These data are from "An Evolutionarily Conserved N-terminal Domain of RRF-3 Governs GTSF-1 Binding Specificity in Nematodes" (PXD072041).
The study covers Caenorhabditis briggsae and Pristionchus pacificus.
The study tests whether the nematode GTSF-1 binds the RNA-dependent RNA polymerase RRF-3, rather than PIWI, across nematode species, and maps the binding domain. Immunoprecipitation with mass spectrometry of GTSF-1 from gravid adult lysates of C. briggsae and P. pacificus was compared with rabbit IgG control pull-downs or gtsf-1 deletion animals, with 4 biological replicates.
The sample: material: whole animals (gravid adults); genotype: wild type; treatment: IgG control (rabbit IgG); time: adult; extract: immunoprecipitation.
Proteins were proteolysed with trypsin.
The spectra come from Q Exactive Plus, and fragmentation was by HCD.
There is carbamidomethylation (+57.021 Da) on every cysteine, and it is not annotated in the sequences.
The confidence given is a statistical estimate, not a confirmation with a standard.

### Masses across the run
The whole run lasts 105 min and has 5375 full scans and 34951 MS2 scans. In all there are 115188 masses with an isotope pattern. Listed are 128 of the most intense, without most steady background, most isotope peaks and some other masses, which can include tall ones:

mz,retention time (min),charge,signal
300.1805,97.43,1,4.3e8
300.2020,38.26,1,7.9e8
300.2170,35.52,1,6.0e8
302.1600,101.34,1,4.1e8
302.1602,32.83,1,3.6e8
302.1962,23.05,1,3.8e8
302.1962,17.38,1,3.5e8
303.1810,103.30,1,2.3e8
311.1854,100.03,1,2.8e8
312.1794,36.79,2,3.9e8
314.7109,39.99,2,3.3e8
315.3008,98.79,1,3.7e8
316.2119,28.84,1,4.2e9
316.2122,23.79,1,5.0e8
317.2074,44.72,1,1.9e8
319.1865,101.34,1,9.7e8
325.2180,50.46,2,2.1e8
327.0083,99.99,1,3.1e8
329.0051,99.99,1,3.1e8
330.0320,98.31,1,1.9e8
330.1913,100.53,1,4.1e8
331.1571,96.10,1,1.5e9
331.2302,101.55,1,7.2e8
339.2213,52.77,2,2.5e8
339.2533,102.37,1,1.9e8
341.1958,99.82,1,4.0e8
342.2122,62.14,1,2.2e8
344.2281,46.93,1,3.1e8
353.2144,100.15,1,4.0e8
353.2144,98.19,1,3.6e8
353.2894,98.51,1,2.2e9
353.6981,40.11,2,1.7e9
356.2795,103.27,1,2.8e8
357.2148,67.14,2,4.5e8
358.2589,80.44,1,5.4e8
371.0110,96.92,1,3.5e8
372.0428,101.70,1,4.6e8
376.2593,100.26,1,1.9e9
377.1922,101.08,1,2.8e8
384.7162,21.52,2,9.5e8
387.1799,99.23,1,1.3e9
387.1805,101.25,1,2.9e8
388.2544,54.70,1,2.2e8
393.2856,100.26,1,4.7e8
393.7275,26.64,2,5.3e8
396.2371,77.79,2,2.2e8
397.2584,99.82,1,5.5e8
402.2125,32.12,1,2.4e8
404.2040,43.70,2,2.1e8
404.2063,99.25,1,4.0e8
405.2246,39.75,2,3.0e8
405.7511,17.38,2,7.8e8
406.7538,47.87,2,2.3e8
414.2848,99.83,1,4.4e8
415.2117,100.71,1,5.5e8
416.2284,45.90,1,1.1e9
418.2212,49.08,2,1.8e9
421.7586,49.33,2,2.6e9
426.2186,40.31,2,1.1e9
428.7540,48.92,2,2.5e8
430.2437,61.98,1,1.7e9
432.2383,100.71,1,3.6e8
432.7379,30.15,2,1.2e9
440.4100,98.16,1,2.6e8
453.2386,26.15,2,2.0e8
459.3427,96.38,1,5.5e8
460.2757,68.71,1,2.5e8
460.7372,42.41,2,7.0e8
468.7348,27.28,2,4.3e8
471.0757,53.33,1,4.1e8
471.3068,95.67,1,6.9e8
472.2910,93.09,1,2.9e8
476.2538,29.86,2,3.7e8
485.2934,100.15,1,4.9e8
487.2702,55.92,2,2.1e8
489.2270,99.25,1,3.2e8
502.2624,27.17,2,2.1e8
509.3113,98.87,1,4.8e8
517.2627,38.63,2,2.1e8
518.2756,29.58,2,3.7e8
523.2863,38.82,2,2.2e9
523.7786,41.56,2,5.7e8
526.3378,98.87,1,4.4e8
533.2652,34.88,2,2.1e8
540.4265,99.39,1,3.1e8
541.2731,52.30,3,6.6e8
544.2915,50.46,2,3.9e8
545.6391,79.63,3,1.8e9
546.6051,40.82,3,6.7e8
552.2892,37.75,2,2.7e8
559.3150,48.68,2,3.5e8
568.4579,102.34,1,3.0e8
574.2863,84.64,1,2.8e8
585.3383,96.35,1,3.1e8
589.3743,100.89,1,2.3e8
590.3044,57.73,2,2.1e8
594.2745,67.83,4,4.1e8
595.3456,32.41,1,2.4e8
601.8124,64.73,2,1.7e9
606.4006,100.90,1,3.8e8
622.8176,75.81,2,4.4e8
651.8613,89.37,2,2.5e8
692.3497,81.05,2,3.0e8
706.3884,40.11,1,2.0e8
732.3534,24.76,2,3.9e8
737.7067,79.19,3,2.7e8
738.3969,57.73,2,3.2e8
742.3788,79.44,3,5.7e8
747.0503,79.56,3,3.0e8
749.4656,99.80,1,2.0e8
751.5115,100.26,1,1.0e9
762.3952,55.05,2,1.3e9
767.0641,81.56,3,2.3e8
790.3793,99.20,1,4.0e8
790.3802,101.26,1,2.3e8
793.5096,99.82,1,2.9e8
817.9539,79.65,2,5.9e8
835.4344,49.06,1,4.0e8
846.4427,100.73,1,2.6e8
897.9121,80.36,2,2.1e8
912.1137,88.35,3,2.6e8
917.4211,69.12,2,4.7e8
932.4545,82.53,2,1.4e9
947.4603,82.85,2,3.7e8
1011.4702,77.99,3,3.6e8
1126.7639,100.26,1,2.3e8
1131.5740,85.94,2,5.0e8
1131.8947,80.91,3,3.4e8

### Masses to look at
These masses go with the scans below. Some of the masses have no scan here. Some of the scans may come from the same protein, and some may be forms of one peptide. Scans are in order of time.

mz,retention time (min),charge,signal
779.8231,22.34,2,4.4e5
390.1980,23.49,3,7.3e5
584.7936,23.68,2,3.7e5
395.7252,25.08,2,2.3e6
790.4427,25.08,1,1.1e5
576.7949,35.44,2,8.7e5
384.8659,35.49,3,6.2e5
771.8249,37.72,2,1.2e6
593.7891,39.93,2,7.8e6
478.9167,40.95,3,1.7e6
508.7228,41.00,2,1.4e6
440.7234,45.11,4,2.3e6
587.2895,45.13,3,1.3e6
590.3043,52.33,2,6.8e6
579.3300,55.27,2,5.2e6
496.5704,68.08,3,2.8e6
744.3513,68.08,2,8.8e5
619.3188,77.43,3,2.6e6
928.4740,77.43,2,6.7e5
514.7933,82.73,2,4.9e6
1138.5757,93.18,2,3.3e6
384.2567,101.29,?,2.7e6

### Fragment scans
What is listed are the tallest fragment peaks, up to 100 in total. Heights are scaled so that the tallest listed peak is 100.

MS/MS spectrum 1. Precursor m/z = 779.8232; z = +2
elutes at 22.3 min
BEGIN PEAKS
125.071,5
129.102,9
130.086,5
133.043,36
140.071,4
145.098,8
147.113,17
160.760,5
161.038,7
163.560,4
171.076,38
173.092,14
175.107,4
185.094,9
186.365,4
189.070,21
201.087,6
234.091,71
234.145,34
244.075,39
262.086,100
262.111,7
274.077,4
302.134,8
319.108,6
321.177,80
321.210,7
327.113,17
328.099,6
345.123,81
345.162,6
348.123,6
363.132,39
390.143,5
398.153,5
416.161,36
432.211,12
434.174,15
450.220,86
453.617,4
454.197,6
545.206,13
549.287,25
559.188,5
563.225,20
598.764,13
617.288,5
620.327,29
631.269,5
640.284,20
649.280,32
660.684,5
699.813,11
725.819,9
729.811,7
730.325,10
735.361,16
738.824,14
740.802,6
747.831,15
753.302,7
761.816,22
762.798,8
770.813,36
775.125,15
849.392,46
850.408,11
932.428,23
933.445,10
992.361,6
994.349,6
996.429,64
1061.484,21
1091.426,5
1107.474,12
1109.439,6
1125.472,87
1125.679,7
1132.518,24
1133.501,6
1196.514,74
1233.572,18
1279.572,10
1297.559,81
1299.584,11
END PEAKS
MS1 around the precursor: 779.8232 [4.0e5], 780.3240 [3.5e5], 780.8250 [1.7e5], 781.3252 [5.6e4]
What each peak is:
147.113  y1 +K
234.145  y2 +S
321.177  y3 +S
450.220  y4 +E
549.287  y5 +V
620.327  y6 +A
735.361  y7 +D
849.392  y8 +N
996.429  y9 +M(+15.99)
1125.472  y10 +E
1196.514  y11 +A
598.764  y11^2+
1297.559  y12 +T
649.280  y12^2+
699.813  y13^2+ +T
262.086  b2 +CT
363.132  b3 +T
434.174  b4 +A
1109.439  b10
129.102  y1-H2O
130.086  y1-NH3
432.211  y4-H2O
932.428  y9-CH4SO
1107.474  y10-H2O
1132.518  y11-CH4SO
617.288  y12-CH4SO^2+
640.284  y12-H2O^2+
244.075  b2-H2O
345.123  b3-H2O
416.161  b4-H2O
545.206  b5-H2O
992.361  b9-H2O
1091.426  b10-H2O
133.043  a1
234.091  a2
770.813  p-H2O^2+
145.098  int. TA-CO
173.092  int. TA
201.087  int. AE
302.134  int. TAE
348.123  int. AEM(+15.99)
Sequence: CTTAEM(+15.99)NDAVESSK, probability 0.99
Source protein: Probable methylmalonate-semialdehyde/malonate-semialdehyde dehydrogenase [acylating], mitochondrial (WBGene00108100, A0A2A6CZ33, Pristionchus pacificus)

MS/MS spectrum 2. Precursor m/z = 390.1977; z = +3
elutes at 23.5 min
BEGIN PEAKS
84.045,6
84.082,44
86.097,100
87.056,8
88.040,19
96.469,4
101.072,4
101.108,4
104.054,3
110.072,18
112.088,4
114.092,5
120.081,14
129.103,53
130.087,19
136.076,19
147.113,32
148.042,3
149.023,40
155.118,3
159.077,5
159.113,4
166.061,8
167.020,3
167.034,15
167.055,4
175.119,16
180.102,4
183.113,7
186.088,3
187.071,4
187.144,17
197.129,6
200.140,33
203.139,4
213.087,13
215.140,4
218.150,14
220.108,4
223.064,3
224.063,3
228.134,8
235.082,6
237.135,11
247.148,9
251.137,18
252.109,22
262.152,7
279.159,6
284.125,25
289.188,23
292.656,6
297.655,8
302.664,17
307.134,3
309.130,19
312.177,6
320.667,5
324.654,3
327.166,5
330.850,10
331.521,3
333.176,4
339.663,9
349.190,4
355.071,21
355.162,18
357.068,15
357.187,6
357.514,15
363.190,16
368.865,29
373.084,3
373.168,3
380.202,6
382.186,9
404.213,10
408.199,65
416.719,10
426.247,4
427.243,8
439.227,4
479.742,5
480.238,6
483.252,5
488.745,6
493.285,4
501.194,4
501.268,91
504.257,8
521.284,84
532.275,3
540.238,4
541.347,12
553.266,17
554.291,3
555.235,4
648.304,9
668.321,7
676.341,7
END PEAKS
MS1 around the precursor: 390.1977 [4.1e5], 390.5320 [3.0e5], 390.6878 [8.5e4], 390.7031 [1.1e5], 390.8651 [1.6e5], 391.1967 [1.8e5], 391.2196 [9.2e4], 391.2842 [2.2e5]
What each peak is:
147.113  y1 +K
218.150  y2 +A
289.188  y3 +A
404.213  y4 +D
501.268  y5 +P
251.137  y5^2+
648.304  y6 +M(+15.99)
324.654  y6^2+
252.109  b2 +NH
309.130  b3 +G
408.199  b4 +V
521.284  b5 +I
668.321  b6 +M(+15.99)
129.103  y1-H2O
130.087  y1-NH3
200.140  y2-H2O
483.252  y5-H2O
292.656  y6-CH4SO^2+
235.082  b2-NH3
504.257  b5-NH3
87.056  a1
380.202  a4
493.285  a5
368.865  p-CH4SO^3+
159.077  int. DA-CO
187.071  int. DA
213.087  int. PD
284.125  int. PDA
355.162  int. PDAA
84.082  imm K-NH3
86.097  imm L/I
88.040  imm D
101.108  imm K
104.054  imm M
110.072  imm H
Sequence: NHGVIM(+15.99)PDAAK, probability 0.99
Source protein: Probable methylmalonate-semialdehyde/malonate-semialdehyde dehydrogenase [acylating], mitochondrial (WBGene00108100, A0A2A6CZ33, Pristionchus pacificus)

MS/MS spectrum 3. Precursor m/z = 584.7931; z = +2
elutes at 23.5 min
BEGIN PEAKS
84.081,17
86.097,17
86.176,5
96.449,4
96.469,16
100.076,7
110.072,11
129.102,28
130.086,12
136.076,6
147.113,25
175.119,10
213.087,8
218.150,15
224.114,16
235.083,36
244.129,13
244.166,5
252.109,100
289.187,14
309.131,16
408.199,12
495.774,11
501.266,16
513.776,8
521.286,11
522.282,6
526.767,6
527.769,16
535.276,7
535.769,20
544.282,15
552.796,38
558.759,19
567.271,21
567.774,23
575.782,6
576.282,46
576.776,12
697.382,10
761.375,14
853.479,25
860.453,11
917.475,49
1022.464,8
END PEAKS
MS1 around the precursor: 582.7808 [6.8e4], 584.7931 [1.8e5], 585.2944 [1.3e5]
Same neutral mass as scan 2, in a different charge state and at about the same time. The peaks in common include that scan's b2, b3, b4, b5, y1, y2, y3 and y5.
What each peak is:
147.113  y1 +K
218.150  y2 +A
289.187  y3 +A
501.266  y5 +PD
860.453  y8 +VIM(+15.99)
917.475  y9 +G
527.769  y10^2+ +H
252.109  b2 +NH
309.131  b3 +G
408.199  b4 +V
521.286  b5 +I
1022.464  b10
129.102  y1-H2O
130.086  y1-NH3
853.479  y9-CH4SO
495.774  y10-CH4SO^2+
235.083  b2-NH3
224.114  a2
552.796  p-CH4SO^2+
575.782  p-H2O^2+
576.282  p-NH3^2+
213.087  int. PD
84.081  imm K-NH3
86.097  imm L/I
110.072  imm H
Sequence: NHGVIM(+15.99)PDAAK, probability 0.99
Source protein: Probable methylmalonate-semialdehyde/malonate-semialdehyde dehydrogenase [acylating], mitochondrial (WBGene00108100, A0A2A6CZ33, Pristionchus pacificus)

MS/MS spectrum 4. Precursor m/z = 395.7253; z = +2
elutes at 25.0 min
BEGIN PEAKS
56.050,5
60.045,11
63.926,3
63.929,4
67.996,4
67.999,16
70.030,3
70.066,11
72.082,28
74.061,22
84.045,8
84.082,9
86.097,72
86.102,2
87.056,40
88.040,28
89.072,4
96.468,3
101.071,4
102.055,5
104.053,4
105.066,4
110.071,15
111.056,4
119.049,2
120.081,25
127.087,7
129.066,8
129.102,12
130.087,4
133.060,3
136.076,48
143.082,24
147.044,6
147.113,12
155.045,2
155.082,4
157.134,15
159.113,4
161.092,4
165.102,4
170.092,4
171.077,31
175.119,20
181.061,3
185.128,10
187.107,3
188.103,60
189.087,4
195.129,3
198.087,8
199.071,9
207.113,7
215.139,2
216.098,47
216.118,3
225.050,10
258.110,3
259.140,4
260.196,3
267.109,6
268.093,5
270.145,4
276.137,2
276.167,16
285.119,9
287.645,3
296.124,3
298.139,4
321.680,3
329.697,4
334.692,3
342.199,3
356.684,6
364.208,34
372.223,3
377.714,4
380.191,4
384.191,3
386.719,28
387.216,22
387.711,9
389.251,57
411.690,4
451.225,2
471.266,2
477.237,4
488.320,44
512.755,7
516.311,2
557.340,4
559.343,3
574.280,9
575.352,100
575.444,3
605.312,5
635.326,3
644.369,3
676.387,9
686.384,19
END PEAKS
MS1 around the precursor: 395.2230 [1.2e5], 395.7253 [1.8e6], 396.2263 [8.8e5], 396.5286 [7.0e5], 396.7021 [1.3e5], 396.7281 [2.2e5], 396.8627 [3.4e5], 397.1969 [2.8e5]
What each peak is:
175.119  y1 +R
276.167  y2 +T
389.251  y3 +L
488.320  y4 +V
575.352  y5 +S
216.098  b2 +NT
259.140  y2-NH3
372.223  y3-NH3
557.340  y5-H2O
329.697  y6-H2O^2+
198.087  b2-H2O
199.071  b2-NH3
285.119  b3-H2O
384.191  b4-H2O
87.056  a1
188.103  a2
386.719  p-H2O^2+
387.216  p-NH3^2+
159.113  int. SV-CO
161.092  int. TS-CO
171.077  int. TS-H2O
187.107  int. SV
189.087  int. TS
215.139  int. LT
60.045  imm S
72.082  imm V
74.061  imm T
86.097  imm L/I
Sequence: NTSVLTR, probability 0.98
Source protein: Probable methylmalonate-semialdehyde/malonate-semialdehyde dehydrogenase [acylating], mitochondrial (WBGene00108100, A0A2A6CZ33, Pristionchus pacificus)

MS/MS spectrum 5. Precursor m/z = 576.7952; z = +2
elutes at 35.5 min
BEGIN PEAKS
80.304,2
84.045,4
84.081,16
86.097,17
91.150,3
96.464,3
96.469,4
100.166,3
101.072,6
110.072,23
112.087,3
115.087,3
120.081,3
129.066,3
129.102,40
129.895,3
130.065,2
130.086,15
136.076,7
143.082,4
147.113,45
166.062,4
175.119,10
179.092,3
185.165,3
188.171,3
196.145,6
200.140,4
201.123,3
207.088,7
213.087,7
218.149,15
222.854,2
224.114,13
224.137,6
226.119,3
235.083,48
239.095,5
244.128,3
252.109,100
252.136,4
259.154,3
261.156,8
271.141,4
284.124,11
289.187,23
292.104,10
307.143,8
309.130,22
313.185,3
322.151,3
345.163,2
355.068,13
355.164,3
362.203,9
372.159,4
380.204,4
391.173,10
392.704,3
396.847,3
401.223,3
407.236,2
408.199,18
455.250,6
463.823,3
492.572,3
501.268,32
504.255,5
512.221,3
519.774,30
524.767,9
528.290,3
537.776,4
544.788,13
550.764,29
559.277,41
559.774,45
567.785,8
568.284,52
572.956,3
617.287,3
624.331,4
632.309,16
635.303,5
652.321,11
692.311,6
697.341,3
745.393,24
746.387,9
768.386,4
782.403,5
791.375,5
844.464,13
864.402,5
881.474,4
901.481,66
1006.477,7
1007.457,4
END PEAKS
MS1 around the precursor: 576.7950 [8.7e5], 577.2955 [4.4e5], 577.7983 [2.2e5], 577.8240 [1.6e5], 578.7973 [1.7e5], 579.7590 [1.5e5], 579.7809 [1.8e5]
Compared with scan 2, the neutral mass is about 16.00 Da lighter. The peaks in common include scan 2's b2, b3, b4, y1, y2, y3 and y5. Shifted by that mass: that scan's b6 to 652.321, y6 to 632.309.
What each peak is:
147.113  y1 +K
218.149  y2 +A
289.187  y3 +A
501.268  y5 +PD
632.309  y6 +M
745.393  y7 +I
844.464  y8 +V
901.481  y9 +G
519.774  y10^2+ +H
252.109  b2 +NH
309.130  b3 +G
408.199  b4 +V
652.321  b6 +IM
864.402  b8 +PD
1006.477  b10 +AA
129.102  y1-H2O
130.086  y1-NH3
200.140  y2-H2O
201.123  y2-NH3
235.083  b2-NH3
292.104  b3-NH3
391.173  b4-NH3
504.255  b5-NH3
635.303  b6-NH3
224.114  a2
380.204  a4
624.331  a6
567.785  p-H2O^2+
568.284  p-NH3^2+
115.087  int. AA-CO
143.082  int. AA
213.087  int. PD
284.124  int. PDA
401.223  int. GVIM
84.081  imm K-NH3
86.097  imm L/I
110.072  imm H
Sequence: NHGVIMPDAAK, probability 0.99
Source protein: Probable methylmalonate-semialdehyde/malonate-semialdehyde dehydrogenase [acylating], mitochondrial (WBGene00108100, A0A2A6CZ33, Pristionchus pacificus)

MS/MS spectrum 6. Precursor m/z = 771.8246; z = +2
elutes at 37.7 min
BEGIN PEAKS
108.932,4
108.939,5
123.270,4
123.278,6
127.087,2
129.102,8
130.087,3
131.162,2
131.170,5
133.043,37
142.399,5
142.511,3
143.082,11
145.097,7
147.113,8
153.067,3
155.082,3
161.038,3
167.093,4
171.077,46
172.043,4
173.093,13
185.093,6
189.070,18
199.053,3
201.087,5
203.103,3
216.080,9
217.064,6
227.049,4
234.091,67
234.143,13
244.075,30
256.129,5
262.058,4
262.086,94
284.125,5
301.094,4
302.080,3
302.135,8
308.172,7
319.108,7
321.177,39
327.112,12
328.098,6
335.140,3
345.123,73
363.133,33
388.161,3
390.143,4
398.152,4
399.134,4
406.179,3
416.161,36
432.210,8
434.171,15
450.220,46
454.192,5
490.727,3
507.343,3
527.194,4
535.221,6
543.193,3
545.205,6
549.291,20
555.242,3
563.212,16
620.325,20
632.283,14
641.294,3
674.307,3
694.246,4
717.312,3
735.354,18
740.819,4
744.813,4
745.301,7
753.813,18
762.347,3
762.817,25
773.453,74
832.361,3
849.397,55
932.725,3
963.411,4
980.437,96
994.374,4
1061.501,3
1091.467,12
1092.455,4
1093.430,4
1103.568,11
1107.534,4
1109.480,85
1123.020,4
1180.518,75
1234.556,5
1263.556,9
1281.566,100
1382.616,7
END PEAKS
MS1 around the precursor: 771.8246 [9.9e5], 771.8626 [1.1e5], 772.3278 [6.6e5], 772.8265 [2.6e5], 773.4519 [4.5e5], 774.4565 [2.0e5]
Against scan 1, this peptide measures about 16.00 Da lighter. Shared peaks include scan 1's y1, y2, y3, y4, y5, y6, y7 and y8. Moved by the same mass: scan 1's b10 to 1093.430, y9 to 980.437, y10 to 1109.480, y11 to 1180.518, y12 to 1281.566.
What each peak is:
147.113  y1 +K
234.143  y2 +S
321.177  y3 +S
450.220  y4 +E
549.291  y5 +V
620.325  y6 +A
735.354  y7 +D
849.397  y8 +N
980.437  y9 +M
490.727  y9^2+
1109.480  y10 +E
555.242  y10^2+
1180.518  y11 +A
1281.566  y12 +T
1382.616  y13 +T
262.086  b2 +CT
363.133  b3 +T
434.171  b4 +A
563.212  b5 +E
1093.430  b10
129.102  y1-H2O
130.087  y1-NH3
432.210  y4-H2O
963.411  y9-NH3
1091.467  y10-H2O
1092.455  y10-NH3
1263.556  y12-H2O
632.283  y12-H2O^2+
244.075  b2-H2O
345.123  b3-H2O
416.161  b4-H2O
545.205  b5-H2O
133.043  a1
234.091  a2
335.140  a3
406.179  a4
535.221  a5
762.817  p-H2O^2+
145.097  int. TA-CO
155.082  int. TA-H2O
173.093  int. TA
185.093  int. TT-H2O
201.087  int. AE
203.103  int. TT
284.125  int. TAE-H2O
302.135  int. TAE
Sequence: CTTAEMNDAVESSK, probability 0.99
Source protein: Probable methylmalonate-semialdehyde/malonate-semialdehyde dehydrogenase [acylating], mitochondrial (WBGene00108100, A0A2A6CZ33, Pristionchus pacificus)

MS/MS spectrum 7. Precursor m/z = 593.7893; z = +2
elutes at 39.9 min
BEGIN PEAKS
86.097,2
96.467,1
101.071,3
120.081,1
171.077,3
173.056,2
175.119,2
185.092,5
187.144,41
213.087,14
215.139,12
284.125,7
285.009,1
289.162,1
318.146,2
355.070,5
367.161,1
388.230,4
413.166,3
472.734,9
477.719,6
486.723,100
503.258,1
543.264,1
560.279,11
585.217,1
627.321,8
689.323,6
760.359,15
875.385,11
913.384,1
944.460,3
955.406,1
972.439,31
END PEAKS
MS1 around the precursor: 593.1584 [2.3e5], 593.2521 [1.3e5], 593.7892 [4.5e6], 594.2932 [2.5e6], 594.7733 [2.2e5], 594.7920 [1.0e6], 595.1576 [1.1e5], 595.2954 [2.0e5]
What each peak is:
175.119  y1 +R
289.162  y2 +N
388.230  y3 +V
503.258  y4 +D
560.279  y5 +G
689.323  y6 +E
760.359  y7 +A
875.385  y8 +D
972.439  y9 +P
486.723  y9^2+
543.264  y10^2+ +L
215.139  b2 +TL
955.406  y9-NH3
477.719  y9-H2O^2+
187.144  a2
173.056  int. GD
185.092  int. PD-CO
213.087  int. PD
284.125  int. PDA
413.166  int. PDAE
585.217  int. PDAEGD
86.097  imm L/I
Sequence: TLPDAEGDVNR, probability 0.99
Source protein: Probable methylmalonate-semialdehyde/malonate-semialdehyde dehydrogenase [acylating], mitochondrial (WBGene00108100, A0A2A6CZ33, Pristionchus pacificus)

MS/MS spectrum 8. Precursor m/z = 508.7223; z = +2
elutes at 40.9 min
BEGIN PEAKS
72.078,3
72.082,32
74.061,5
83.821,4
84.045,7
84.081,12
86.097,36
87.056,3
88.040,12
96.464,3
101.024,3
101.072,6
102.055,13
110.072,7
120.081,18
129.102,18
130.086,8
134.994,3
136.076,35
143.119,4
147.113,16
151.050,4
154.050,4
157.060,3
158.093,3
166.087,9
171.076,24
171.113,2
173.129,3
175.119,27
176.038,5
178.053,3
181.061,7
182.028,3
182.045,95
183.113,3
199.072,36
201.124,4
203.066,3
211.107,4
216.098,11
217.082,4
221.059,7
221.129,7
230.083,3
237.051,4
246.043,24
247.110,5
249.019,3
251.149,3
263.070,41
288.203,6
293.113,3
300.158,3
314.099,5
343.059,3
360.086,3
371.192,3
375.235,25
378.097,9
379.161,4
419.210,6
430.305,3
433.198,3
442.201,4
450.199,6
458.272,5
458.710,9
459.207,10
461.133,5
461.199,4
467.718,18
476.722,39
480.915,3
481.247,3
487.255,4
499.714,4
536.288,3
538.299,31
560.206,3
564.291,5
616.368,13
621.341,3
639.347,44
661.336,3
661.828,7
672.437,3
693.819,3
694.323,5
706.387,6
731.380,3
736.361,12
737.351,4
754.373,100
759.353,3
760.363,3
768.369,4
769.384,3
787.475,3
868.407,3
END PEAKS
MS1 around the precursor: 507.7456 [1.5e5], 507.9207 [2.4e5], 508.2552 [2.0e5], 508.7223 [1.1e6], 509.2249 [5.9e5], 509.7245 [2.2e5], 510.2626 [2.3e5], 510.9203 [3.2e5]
What each peak is:
175.119  y1 +R
288.203  y2 +L
375.235  y3 +S
538.299  y4 +Y
639.347  y5 +T
754.373  y6 +D
263.070  b2 +DM(+15.99)
378.097  b3 +D
158.093  y1-NH3
621.341  y5-H2O
736.361  y6-H2O
737.351  y6-NH3
442.201  y7-H2O^2+
199.072  b2-CH4SO
314.099  b3-CH4SO
360.086  b3-H2O
461.133  b4-H2O
88.040  a1
476.722  p-CH4SO^2+
499.714  p-H2O^2+
74.061  imm T
86.097  imm L/I
136.076  imm Y
Sequence: DM(+15.99)DTYSLR, probability 0.99
Source protein: Probable methylmalonate-semialdehyde/malonate-semialdehyde dehydrogenase [acylating], mitochondrial (WBGene00108100, A0A2A6CZ33, Pristionchus pacificus)

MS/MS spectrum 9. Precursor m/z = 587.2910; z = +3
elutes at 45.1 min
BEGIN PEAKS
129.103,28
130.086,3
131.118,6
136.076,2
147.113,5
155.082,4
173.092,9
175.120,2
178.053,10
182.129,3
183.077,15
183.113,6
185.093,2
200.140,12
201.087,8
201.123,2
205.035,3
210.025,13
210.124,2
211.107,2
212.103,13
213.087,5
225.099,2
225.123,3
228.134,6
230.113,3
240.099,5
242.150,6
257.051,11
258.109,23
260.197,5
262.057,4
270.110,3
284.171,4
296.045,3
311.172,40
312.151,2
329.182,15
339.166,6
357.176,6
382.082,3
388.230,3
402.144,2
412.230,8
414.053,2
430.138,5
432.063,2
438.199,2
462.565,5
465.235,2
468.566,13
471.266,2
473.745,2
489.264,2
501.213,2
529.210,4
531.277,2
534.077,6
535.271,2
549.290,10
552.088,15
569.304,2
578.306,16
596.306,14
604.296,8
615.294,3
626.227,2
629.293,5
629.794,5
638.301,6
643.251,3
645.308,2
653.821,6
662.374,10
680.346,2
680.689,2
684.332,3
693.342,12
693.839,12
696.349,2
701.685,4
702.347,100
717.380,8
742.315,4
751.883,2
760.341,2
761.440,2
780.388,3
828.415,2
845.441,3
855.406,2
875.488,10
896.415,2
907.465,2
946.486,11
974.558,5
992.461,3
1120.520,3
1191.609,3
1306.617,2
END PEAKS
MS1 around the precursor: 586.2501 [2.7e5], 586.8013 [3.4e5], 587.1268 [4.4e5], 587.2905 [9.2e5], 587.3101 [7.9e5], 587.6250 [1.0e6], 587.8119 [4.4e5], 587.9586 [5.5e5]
What each peak is:
147.113  y1 +K
284.171  y2 +H
412.230  y4 +GA
549.290  y5 +H
662.374  y6 +I
761.440  y7 +V
875.488  y8 +N
974.558  y9 +V
1191.609  y11 +GC
596.306  y11^2+
653.821  y12^2+ +D
702.347  y13^2+ +P
751.883  y14^2+ +V
780.388  y15^2+ +G
201.087  b2 +EA
258.109  b3 +G
357.176  b4 +V
129.103  y1-H2O
130.086  y1-NH3
645.308  y12-NH3^2+
693.342  y13-H2O^2+
693.839  y13-NH3^2+
183.077  b2-H2O
240.099  b3-H2O
339.166  b4-H2O
173.092  a2
230.113  a3
185.093  int. PD-CO
213.087  int. PD
270.110  int. PDG
430.138  int. PDGC
529.210  int. PDGCV
643.251  int. PDGCVN
Sequence: EAGVPDGCVNVIHGAHK, probability 0.99
Source protein: Probable methylmalonate-semialdehyde/malonate-semialdehyde dehydrogenase [acylating], mitochondrial (WBGene00108100, A0A2A6CZ33, Pristionchus pacificus)
Likely also present: QVTQIDNDLK (2+, m/z 587.31): b2 228.134, y2 260.197, b3 329.182, y4 489.264, y5 604.296, y6 717.380, y7 845.441, y8 946.486

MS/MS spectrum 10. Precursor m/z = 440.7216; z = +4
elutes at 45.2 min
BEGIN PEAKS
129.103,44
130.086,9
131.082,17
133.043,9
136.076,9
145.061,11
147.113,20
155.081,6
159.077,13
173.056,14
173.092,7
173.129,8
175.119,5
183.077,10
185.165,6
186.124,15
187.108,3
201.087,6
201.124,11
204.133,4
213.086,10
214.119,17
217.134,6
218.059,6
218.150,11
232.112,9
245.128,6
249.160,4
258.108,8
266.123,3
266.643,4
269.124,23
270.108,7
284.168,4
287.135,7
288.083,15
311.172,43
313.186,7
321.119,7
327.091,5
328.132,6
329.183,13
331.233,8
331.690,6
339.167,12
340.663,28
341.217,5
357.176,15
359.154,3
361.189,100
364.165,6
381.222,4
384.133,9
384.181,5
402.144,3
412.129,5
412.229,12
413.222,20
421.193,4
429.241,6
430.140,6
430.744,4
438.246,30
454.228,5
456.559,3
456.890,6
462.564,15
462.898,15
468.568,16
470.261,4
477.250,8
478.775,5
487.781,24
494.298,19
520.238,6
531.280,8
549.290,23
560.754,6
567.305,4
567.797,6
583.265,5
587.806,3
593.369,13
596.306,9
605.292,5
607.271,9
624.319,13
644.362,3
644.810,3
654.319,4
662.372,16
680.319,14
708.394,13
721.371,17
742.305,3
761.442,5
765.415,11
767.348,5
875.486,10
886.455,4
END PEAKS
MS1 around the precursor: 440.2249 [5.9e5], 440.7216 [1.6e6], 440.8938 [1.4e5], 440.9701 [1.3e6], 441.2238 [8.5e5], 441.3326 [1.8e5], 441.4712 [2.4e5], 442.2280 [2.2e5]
The same neutral mass as scan 9, in a different charge state and at about the same time. Shared peaks include scan 9's y1, y2, y4, y5, y6, y7, y8 and y11^2+.
What each peak is:
147.113  y1 +K
284.168  y2 +H
412.229  y4 +GA
549.290  y5 +H
662.372  y6 +I
331.690  y6^2+
761.442  y7 +V
381.222  y7^2+
875.486  y8 +N
438.246  y8^2+
487.781  y9^2+ +V
567.797  y10^2+ +C
596.306  y11^2+ +G
468.568  y13^3+ +PD
201.087  b2 +EA
258.108  b3 +G
357.176  b4 +V
454.228  b5 +P
129.103  y1-H2O
130.086  y1-NH3
644.810  y12-H2O^2+
183.077  b2-H2O
339.167  b4-H2O
173.092  a2
329.183  a4
266.123  int. HGA
270.108  int. PDG
313.186  int. VNV
430.140  int. PDGC
133.043  imm C(cam)
Sequence: EAGVPDGCVNVIHGAHK, probability 0.99
Source protein: Probable methylmalonate-semialdehyde/malonate-semialdehyde dehydrogenase [acylating], mitochondrial (WBGene00108100, A0A2A6CZ33, Pristionchus pacificus)

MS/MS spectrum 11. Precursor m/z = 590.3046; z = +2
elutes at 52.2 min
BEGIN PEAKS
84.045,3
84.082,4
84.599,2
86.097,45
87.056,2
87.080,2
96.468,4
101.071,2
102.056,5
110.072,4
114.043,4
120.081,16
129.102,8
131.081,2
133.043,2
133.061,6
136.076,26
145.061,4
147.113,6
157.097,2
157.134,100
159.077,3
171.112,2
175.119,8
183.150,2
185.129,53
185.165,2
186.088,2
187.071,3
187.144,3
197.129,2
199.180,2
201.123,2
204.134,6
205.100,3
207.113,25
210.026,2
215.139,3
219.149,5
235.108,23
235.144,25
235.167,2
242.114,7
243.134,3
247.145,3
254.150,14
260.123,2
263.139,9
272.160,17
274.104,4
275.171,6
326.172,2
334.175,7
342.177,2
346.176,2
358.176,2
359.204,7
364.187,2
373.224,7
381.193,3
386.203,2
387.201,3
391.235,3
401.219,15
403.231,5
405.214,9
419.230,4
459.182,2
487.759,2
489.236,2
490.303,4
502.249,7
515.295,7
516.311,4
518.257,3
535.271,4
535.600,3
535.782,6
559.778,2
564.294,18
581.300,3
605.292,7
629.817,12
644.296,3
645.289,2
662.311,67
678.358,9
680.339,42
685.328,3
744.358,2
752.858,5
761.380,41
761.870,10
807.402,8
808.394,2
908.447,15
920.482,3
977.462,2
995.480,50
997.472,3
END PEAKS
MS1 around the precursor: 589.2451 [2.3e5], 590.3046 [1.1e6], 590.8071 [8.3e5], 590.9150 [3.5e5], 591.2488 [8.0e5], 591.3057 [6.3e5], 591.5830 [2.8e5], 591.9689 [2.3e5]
What each peak is:
147.113  y1 +K
204.134  y2 +G
275.171  y3 +A
403.231  y4 +Q
518.257  y5 +D
605.292  y6 +S
662.311  y7 +G
761.380  y8 +V
381.193  y8^2+
908.447  y9 +F
995.480  y10 +S
185.129  b2 +AI
272.160  b3 +S
419.230  b4 +F
129.102  y1-H2O
386.203  y4-NH3
644.296  y7-H2O
645.289  y7-NH3
744.358  y8-NH3
977.462  y10-H2O
489.236  y10-H2O^2+
254.150  b3-H2O
401.219  b4-H2O
157.134  a2
391.235  a4
581.300  p-H2O^2+
145.061  int. GS
157.097  int. VG
201.123  int. IS
207.113  int. SF-CO
219.149  int. FV-CO
235.108  int. SF
247.145  int. FV
334.175  int. SFV
84.045  imm Q-NH3
84.082  imm K-NH3
86.097  imm L/I
101.071  imm Q
120.081  imm F
Sequence: AISFVGSDQAGK, probability 0.99
Source protein: Probable methylmalonate-semialdehyde/malonate-semialdehyde dehydrogenase [acylating], mitochondrial (WBGene00108100, A0A2A6CZ33, Pristionchus pacificus)

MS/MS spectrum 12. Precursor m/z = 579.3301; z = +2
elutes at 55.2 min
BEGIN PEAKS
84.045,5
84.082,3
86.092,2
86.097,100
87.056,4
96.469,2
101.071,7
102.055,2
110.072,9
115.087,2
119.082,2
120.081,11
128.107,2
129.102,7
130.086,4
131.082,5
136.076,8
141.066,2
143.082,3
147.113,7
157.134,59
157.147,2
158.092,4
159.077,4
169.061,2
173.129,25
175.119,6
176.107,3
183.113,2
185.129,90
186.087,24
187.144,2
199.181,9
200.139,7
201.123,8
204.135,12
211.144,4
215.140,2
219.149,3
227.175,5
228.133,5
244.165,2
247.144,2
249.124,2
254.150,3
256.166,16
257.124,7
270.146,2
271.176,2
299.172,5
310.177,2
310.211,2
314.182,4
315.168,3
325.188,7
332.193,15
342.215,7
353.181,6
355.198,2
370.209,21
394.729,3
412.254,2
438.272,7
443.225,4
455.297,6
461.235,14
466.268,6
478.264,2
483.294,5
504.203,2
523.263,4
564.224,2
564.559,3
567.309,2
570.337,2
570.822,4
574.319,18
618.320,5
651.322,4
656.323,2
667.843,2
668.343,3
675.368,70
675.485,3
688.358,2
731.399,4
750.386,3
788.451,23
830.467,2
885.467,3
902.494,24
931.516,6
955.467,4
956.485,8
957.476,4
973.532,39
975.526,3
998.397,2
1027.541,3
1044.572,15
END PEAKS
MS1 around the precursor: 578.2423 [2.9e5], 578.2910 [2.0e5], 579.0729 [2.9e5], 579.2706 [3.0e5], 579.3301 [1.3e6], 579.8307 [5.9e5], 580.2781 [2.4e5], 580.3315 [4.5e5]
What each peak is:
147.113  y1 +K
204.135  y2 +G
332.193  y3 +Q
461.235  y4 +E
574.319  y5 +L
675.368  y6 +T
788.451  y7 +I
394.729  y7^2+
902.494  y8 +N
973.532  y9 +A
1044.572  y10 +A
185.129  b2 +LA
256.166  b3 +A
370.209  b4 +N
483.294  b5 +I
129.102  y1-H2O
130.086  y1-NH3
314.182  y3-H2O
315.168  y3-NH3
443.225  y4-H2O
885.467  y8-NH3
478.264  y9-H2O^2+
1027.541  y10-NH3
353.181  b4-NH3
466.268  b5-NH3
567.309  b6-NH3
157.134  a2
342.215  a4
455.297  a5
570.822  p-NH3^2+
115.087  int. AA-CO
143.082  int. AA
158.092  int. AN-CO
186.087  int. AN
187.144  int. IT-CO
200.139  int. NI-CO
215.140  int. IT
228.133  int. NI
257.124  int. AAN
299.172  int. ANI
84.045  imm E-H2O
84.082  imm K-NH3
86.097  imm L/I
87.056  imm N
101.071  imm Q
102.055  imm E
Sequence: LAANITLEQGK, probability 0.99
Source protein: Probable methylmalonate-semialdehyde/malonate-semialdehyde dehydrogenase [acylating], mitochondrial (WBGene00108100, A0A2A6CZ33, Pristionchus pacificus)

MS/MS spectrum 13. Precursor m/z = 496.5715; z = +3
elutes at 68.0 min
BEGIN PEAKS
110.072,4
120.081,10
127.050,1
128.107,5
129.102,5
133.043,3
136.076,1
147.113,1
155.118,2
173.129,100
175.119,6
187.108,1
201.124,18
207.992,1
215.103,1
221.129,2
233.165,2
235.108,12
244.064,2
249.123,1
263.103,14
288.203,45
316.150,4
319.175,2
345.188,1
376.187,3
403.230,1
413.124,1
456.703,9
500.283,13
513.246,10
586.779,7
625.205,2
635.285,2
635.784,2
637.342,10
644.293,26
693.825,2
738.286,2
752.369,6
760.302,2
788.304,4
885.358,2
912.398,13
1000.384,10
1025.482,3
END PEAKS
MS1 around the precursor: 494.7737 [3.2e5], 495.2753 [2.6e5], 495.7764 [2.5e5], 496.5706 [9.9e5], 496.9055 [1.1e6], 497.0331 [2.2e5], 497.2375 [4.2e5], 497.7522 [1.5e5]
What each peak is:
175.119  y1 +R
288.203  y2 +I
403.230  y3 +D
500.283  y4 +P
637.342  y5 +H
319.175  y5^2+
752.369  y6 +D
912.398  y7 +C
456.703  y7^2+
1025.482  y8 +I
513.246  y8^2+
586.779  y9^2+ +F
644.293  y10^2+ +D
693.825  y11^2+ +V
201.124  b2 +TV
316.150  b3 +D
635.285  y10-H2O^2+
635.784  y10-NH3^2+
173.129  a2
187.108  int. VD-CO
215.103  int. VD
235.108  int. DF-CO
263.103  int. DF
376.187  int. DFI
413.124  int. CDH
110.072  imm H
120.081  imm F
133.043  imm C(cam)
Sequence: TVDFICDHPDIR, probability 0.99
Source protein: Probable methylmalonate-semialdehyde/malonate-semialdehyde dehydrogenase [acylating], mitochondrial (WBGene00108100, A0A2A6CZ33, Pristionchus pacificus)

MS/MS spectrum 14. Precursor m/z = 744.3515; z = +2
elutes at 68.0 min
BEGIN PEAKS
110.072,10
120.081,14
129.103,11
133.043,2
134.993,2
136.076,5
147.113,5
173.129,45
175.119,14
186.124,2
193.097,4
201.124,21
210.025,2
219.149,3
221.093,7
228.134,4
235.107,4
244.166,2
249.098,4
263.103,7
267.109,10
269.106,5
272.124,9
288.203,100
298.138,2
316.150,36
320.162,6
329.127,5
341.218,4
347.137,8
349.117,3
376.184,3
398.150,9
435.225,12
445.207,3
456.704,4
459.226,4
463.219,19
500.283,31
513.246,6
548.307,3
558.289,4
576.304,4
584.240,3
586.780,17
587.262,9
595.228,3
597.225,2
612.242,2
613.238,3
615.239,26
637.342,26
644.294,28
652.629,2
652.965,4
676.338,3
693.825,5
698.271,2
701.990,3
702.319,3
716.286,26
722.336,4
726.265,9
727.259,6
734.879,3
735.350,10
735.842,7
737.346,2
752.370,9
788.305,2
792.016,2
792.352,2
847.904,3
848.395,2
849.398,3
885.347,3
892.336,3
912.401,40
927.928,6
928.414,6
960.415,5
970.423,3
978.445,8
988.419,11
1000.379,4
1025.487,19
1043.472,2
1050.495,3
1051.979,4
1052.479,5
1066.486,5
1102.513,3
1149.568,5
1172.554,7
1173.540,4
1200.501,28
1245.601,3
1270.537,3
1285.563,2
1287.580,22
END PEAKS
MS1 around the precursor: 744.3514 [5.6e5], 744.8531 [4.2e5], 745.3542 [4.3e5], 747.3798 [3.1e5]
The same neutral mass as scan 13, in a different charge state and at about the same time. The peaks in common include that scan's y6, y7, y7^2+, y8, y8^2+, y9^2+, y10^2+ and y11^2+.
What each peak is:
175.119  y1 +R
288.203  y2 +I
500.283  y4 +PD
637.342  y5 +H
752.370  y6 +D
912.401  y7 +C
456.704  y7^2+
1025.487  y8 +I
513.246  y8^2+
1172.554  y9 +F
586.780  y9^2+
1287.580  y10 +D
644.294  y10^2+
693.825  y11^2+ +V
201.124  b2 +TV
316.150  b3 +D
463.219  b4 +F
576.304  b5 +I
988.419  b8 +CDH
1200.501  b10 +PD
298.138  b3-H2O
445.207  b4-H2O
558.289  b5-H2O
173.129  a2
435.225  a4
548.307  a5
735.350  p-H2O^2+
735.842  p-NH3^2+
235.107  int. DF-CO
263.103  int. DF
376.184  int. DFI
110.072  imm H
120.081  imm F
133.043  imm C(cam)
Sequence: TVDFICDHPDIR, probability 0.99
Source protein: Probable methylmalonate-semialdehyde/malonate-semialdehyde dehydrogenase [acylating], mitochondrial (WBGene00108100, A0A2A6CZ33, Pristionchus pacificus)

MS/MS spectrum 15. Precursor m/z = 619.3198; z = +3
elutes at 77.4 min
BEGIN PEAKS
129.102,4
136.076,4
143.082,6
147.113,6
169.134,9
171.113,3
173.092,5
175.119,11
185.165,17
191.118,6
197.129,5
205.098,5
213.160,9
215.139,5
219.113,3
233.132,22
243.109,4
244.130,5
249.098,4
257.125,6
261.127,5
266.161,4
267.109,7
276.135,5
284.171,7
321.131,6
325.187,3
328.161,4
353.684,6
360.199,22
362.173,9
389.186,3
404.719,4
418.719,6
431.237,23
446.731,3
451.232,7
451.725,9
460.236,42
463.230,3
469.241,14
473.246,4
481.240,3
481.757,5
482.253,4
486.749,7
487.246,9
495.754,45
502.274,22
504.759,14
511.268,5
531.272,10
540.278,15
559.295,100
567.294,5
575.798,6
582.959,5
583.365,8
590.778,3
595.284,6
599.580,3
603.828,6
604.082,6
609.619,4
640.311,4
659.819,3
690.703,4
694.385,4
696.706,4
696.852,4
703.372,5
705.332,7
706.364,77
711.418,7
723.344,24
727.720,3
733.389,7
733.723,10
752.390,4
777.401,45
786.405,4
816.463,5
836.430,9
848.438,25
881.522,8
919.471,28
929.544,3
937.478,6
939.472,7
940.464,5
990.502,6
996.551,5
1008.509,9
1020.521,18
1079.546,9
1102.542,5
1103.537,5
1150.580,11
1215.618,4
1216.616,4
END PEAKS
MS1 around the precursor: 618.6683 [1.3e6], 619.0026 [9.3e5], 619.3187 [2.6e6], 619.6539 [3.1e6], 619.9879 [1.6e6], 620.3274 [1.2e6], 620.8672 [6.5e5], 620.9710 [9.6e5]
What each peak is:
175.119  y1 +R
360.199  y3 +GQ
431.237  y4 +A
502.274  y5 +A
559.295  y6 +G
706.364  y7 +F
353.684  y7^2+
777.401  y8 +A
848.438  y9 +A
919.471  y10 +A
460.236  y10^2+
1020.521  y11 +T
267.109  b2 +EH
481.240  b4 +TI
595.284  b5 +N
723.344  b6 +Q
362.173  b6^2+
836.430  b7 +L
418.719  b7^2+
937.478  b8 +T
469.241  b8^2+
1008.509  b9 +A
504.759  b9^2+
1079.546  b10 +A
540.278  b10^2+
1150.580  b11 +A
575.798  b11^2+
451.725  y10-NH3^2+
249.098  b2-H2O
463.230  b4-H2O
705.332  b6-H2O
990.502  b9-H2O
495.754  b9-H2O^2+
531.272  b10-H2O^2+
567.294  a5
143.082  int. AA
173.092  int. TA
191.118  int. AF-CO
197.129  int. TI-H2O
205.098  int. FG
215.139  int. TI
219.113  int. AF
243.109  int. NQ
244.130  int. TAA
257.125  int. AGQ
276.135  int. AFG
328.161  int. AAGQ
Sequence: EHTINQLTAAAFGAAGQR, probability 0.99
Source protein: Probable methylmalonate-semialdehyde/malonate-semialdehyde dehydrogenase [acylating], mitochondrial (WBGene00108100, A0A2A6CZ33, Pristionchus pacificus)

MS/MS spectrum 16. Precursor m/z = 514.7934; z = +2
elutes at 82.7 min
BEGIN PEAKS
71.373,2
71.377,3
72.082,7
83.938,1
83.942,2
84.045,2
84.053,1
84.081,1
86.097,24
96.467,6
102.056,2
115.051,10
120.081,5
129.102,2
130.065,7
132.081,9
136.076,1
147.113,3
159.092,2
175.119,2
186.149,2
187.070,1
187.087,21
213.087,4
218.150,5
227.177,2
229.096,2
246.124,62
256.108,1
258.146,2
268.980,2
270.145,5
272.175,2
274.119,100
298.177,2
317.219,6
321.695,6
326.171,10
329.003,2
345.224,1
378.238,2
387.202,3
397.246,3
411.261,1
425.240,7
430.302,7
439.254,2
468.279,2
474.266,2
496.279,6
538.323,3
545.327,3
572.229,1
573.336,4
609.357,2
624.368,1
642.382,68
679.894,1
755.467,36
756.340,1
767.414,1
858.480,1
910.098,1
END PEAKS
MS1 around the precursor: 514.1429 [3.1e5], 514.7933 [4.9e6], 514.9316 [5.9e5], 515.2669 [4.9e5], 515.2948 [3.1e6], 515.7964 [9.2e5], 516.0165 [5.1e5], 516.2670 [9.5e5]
What each peak is:
147.113  y1 +K
218.150  y2 +A
317.219  y3 +V
430.302  y4 +I
545.327  y5 +D
642.382  y6 +P
321.695  y6^2+
755.467  y7 +L
378.238  y7^2+
274.119  b2 +SW
387.202  b3 +L
129.102  y1-H2O
624.368  y6-H2O
256.108  b2-H2O
246.124  a2
213.087  int. PD
326.171  int. LPD
425.240  int. PDIV
439.254  int. LPDI
496.279  int. PDIVA
72.082  imm V
84.081  imm K-NH3
86.097  imm L/I
159.092  imm W
Sequence: SWLPDIVAK, probability 0.99
Source protein: Probable methylmalonate-semialdehyde/malonate-semialdehyde dehydrogenase [acylating], mitochondrial (WBGene00108100, A0A2A6CZ33, Pristionchus pacificus)

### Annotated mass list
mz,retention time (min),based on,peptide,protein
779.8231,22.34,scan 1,CTTAEM(+15.99)NDAVESSK,"Probable methylmalonate-semialdehyde/malonate-semialdehyde dehydrogenase [acylating], mitochondrial (A0A2A6CZ33)"
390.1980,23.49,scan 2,NHGVIM(+15.99)PDAAK,"Probable methylmalonate-semialdehyde/malonate-semialdehyde dehydrogenase [acylating], mitochondrial (A0A2A6CZ33)"
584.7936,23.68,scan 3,NHGVIM(+15.99)PDAAK,"Probable methylmalonate-semialdehyde/malonate-semialdehyde dehydrogenase [acylating], mitochondrial (A0A2A6CZ33)"
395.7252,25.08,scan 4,NTSVLTR,"Probable methylmalonate-semialdehyde/malonate-semialdehyde dehydrogenase [acylating], mitochondrial (A0A2A6CZ33)"
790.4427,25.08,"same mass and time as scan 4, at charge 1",NTSVLTR,"Probable methylmalonate-semialdehyde/malonate-semialdehyde dehydrogenase [acylating], mitochondrial (A0A2A6CZ33)"
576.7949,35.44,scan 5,NHGVIMPDAAK,"Probable methylmalonate-semialdehyde/malonate-semialdehyde dehydrogenase [acylating], mitochondrial (A0A2A6CZ33)"
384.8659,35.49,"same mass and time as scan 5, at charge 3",NHGVIMPDAAK,"Probable methylmalonate-semialdehyde/malonate-semialdehyde dehydrogenase [acylating], mitochondrial (A0A2A6CZ33)"
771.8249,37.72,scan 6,CTTAEMNDAVESSK,"Probable methylmalonate-semialdehyde/malonate-semialdehyde dehydrogenase [acylating], mitochondrial (A0A2A6CZ33)"
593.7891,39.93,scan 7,TLPDAEGDVNR,"Probable methylmalonate-semialdehyde/malonate-semialdehyde dehydrogenase [acylating], mitochondrial (A0A2A6CZ33)"
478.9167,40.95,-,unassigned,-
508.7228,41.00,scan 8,DM(+15.99)DTYSLR,"Probable methylmalonate-semialdehyde/malonate-semialdehyde dehydrogenase [acylating], mitochondrial (A0A2A6CZ33)"
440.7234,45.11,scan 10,EAGVPDGCVNVIHGAHK,"Probable methylmalonate-semialdehyde/malonate-semialdehyde dehydrogenase [acylating], mitochondrial (A0A2A6CZ33)"
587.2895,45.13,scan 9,EAGVPDGCVNVIHGAHK,"Probable methylmalonate-semialdehyde/malonate-semialdehyde dehydrogenase [acylating], mitochondrial (A0A2A6CZ33)"
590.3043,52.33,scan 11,AISFVGSDQAGK,"Probable methylmalonate-semialdehyde/malonate-semialdehyde dehydrogenase [acylating], mitochondrial (A0A2A6CZ33)"
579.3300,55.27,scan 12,LAANITLEQGK,"Probable methylmalonate-semialdehyde/malonate-semialdehyde dehydrogenase [acylating], mitochondrial (A0A2A6CZ33)"
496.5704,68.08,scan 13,TVDFICDHPDIR,"Probable methylmalonate-semialdehyde/malonate-semialdehyde dehydrogenase [acylating], mitochondrial (A0A2A6CZ33)"
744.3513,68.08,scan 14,TVDFICDHPDIR,"Probable methylmalonate-semialdehyde/malonate-semialdehyde dehydrogenase [acylating], mitochondrial (A0A2A6CZ33)"
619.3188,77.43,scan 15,EHTINQLTAAAFGAAGQR,"Probable methylmalonate-semialdehyde/malonate-semialdehyde dehydrogenase [acylating], mitochondrial (A0A2A6CZ33)"
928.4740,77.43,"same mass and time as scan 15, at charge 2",EHTINQLTAAAFGAAGQR,"Probable methylmalonate-semialdehyde/malonate-semialdehyde dehydrogenase [acylating], mitochondrial (A0A2A6CZ33)"
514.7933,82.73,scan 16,SWLPDIVAK,"Probable methylmalonate-semialdehyde/malonate-semialdehyde dehydrogenase [acylating], mitochondrial (A0A2A6CZ33)"
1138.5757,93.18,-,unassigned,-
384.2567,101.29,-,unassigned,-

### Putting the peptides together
- Scans 1, 2, 3, 4, 5, 6, 7, 8, 9, 10, 11, 12, 13, 14, 15 and 16: 11 peptides of Probable methylmalonate-semialdehyde/malonate-semialdehyde dehydrogenase [acylating], mitochondrial (WBGene00108100, A0A2A6CZ33, Pristionchus pacificus). These scans cover residues 60-73, 81-87, 105-126, 152-159, 213-253, 274-302 and 317-325 of its 521 residues.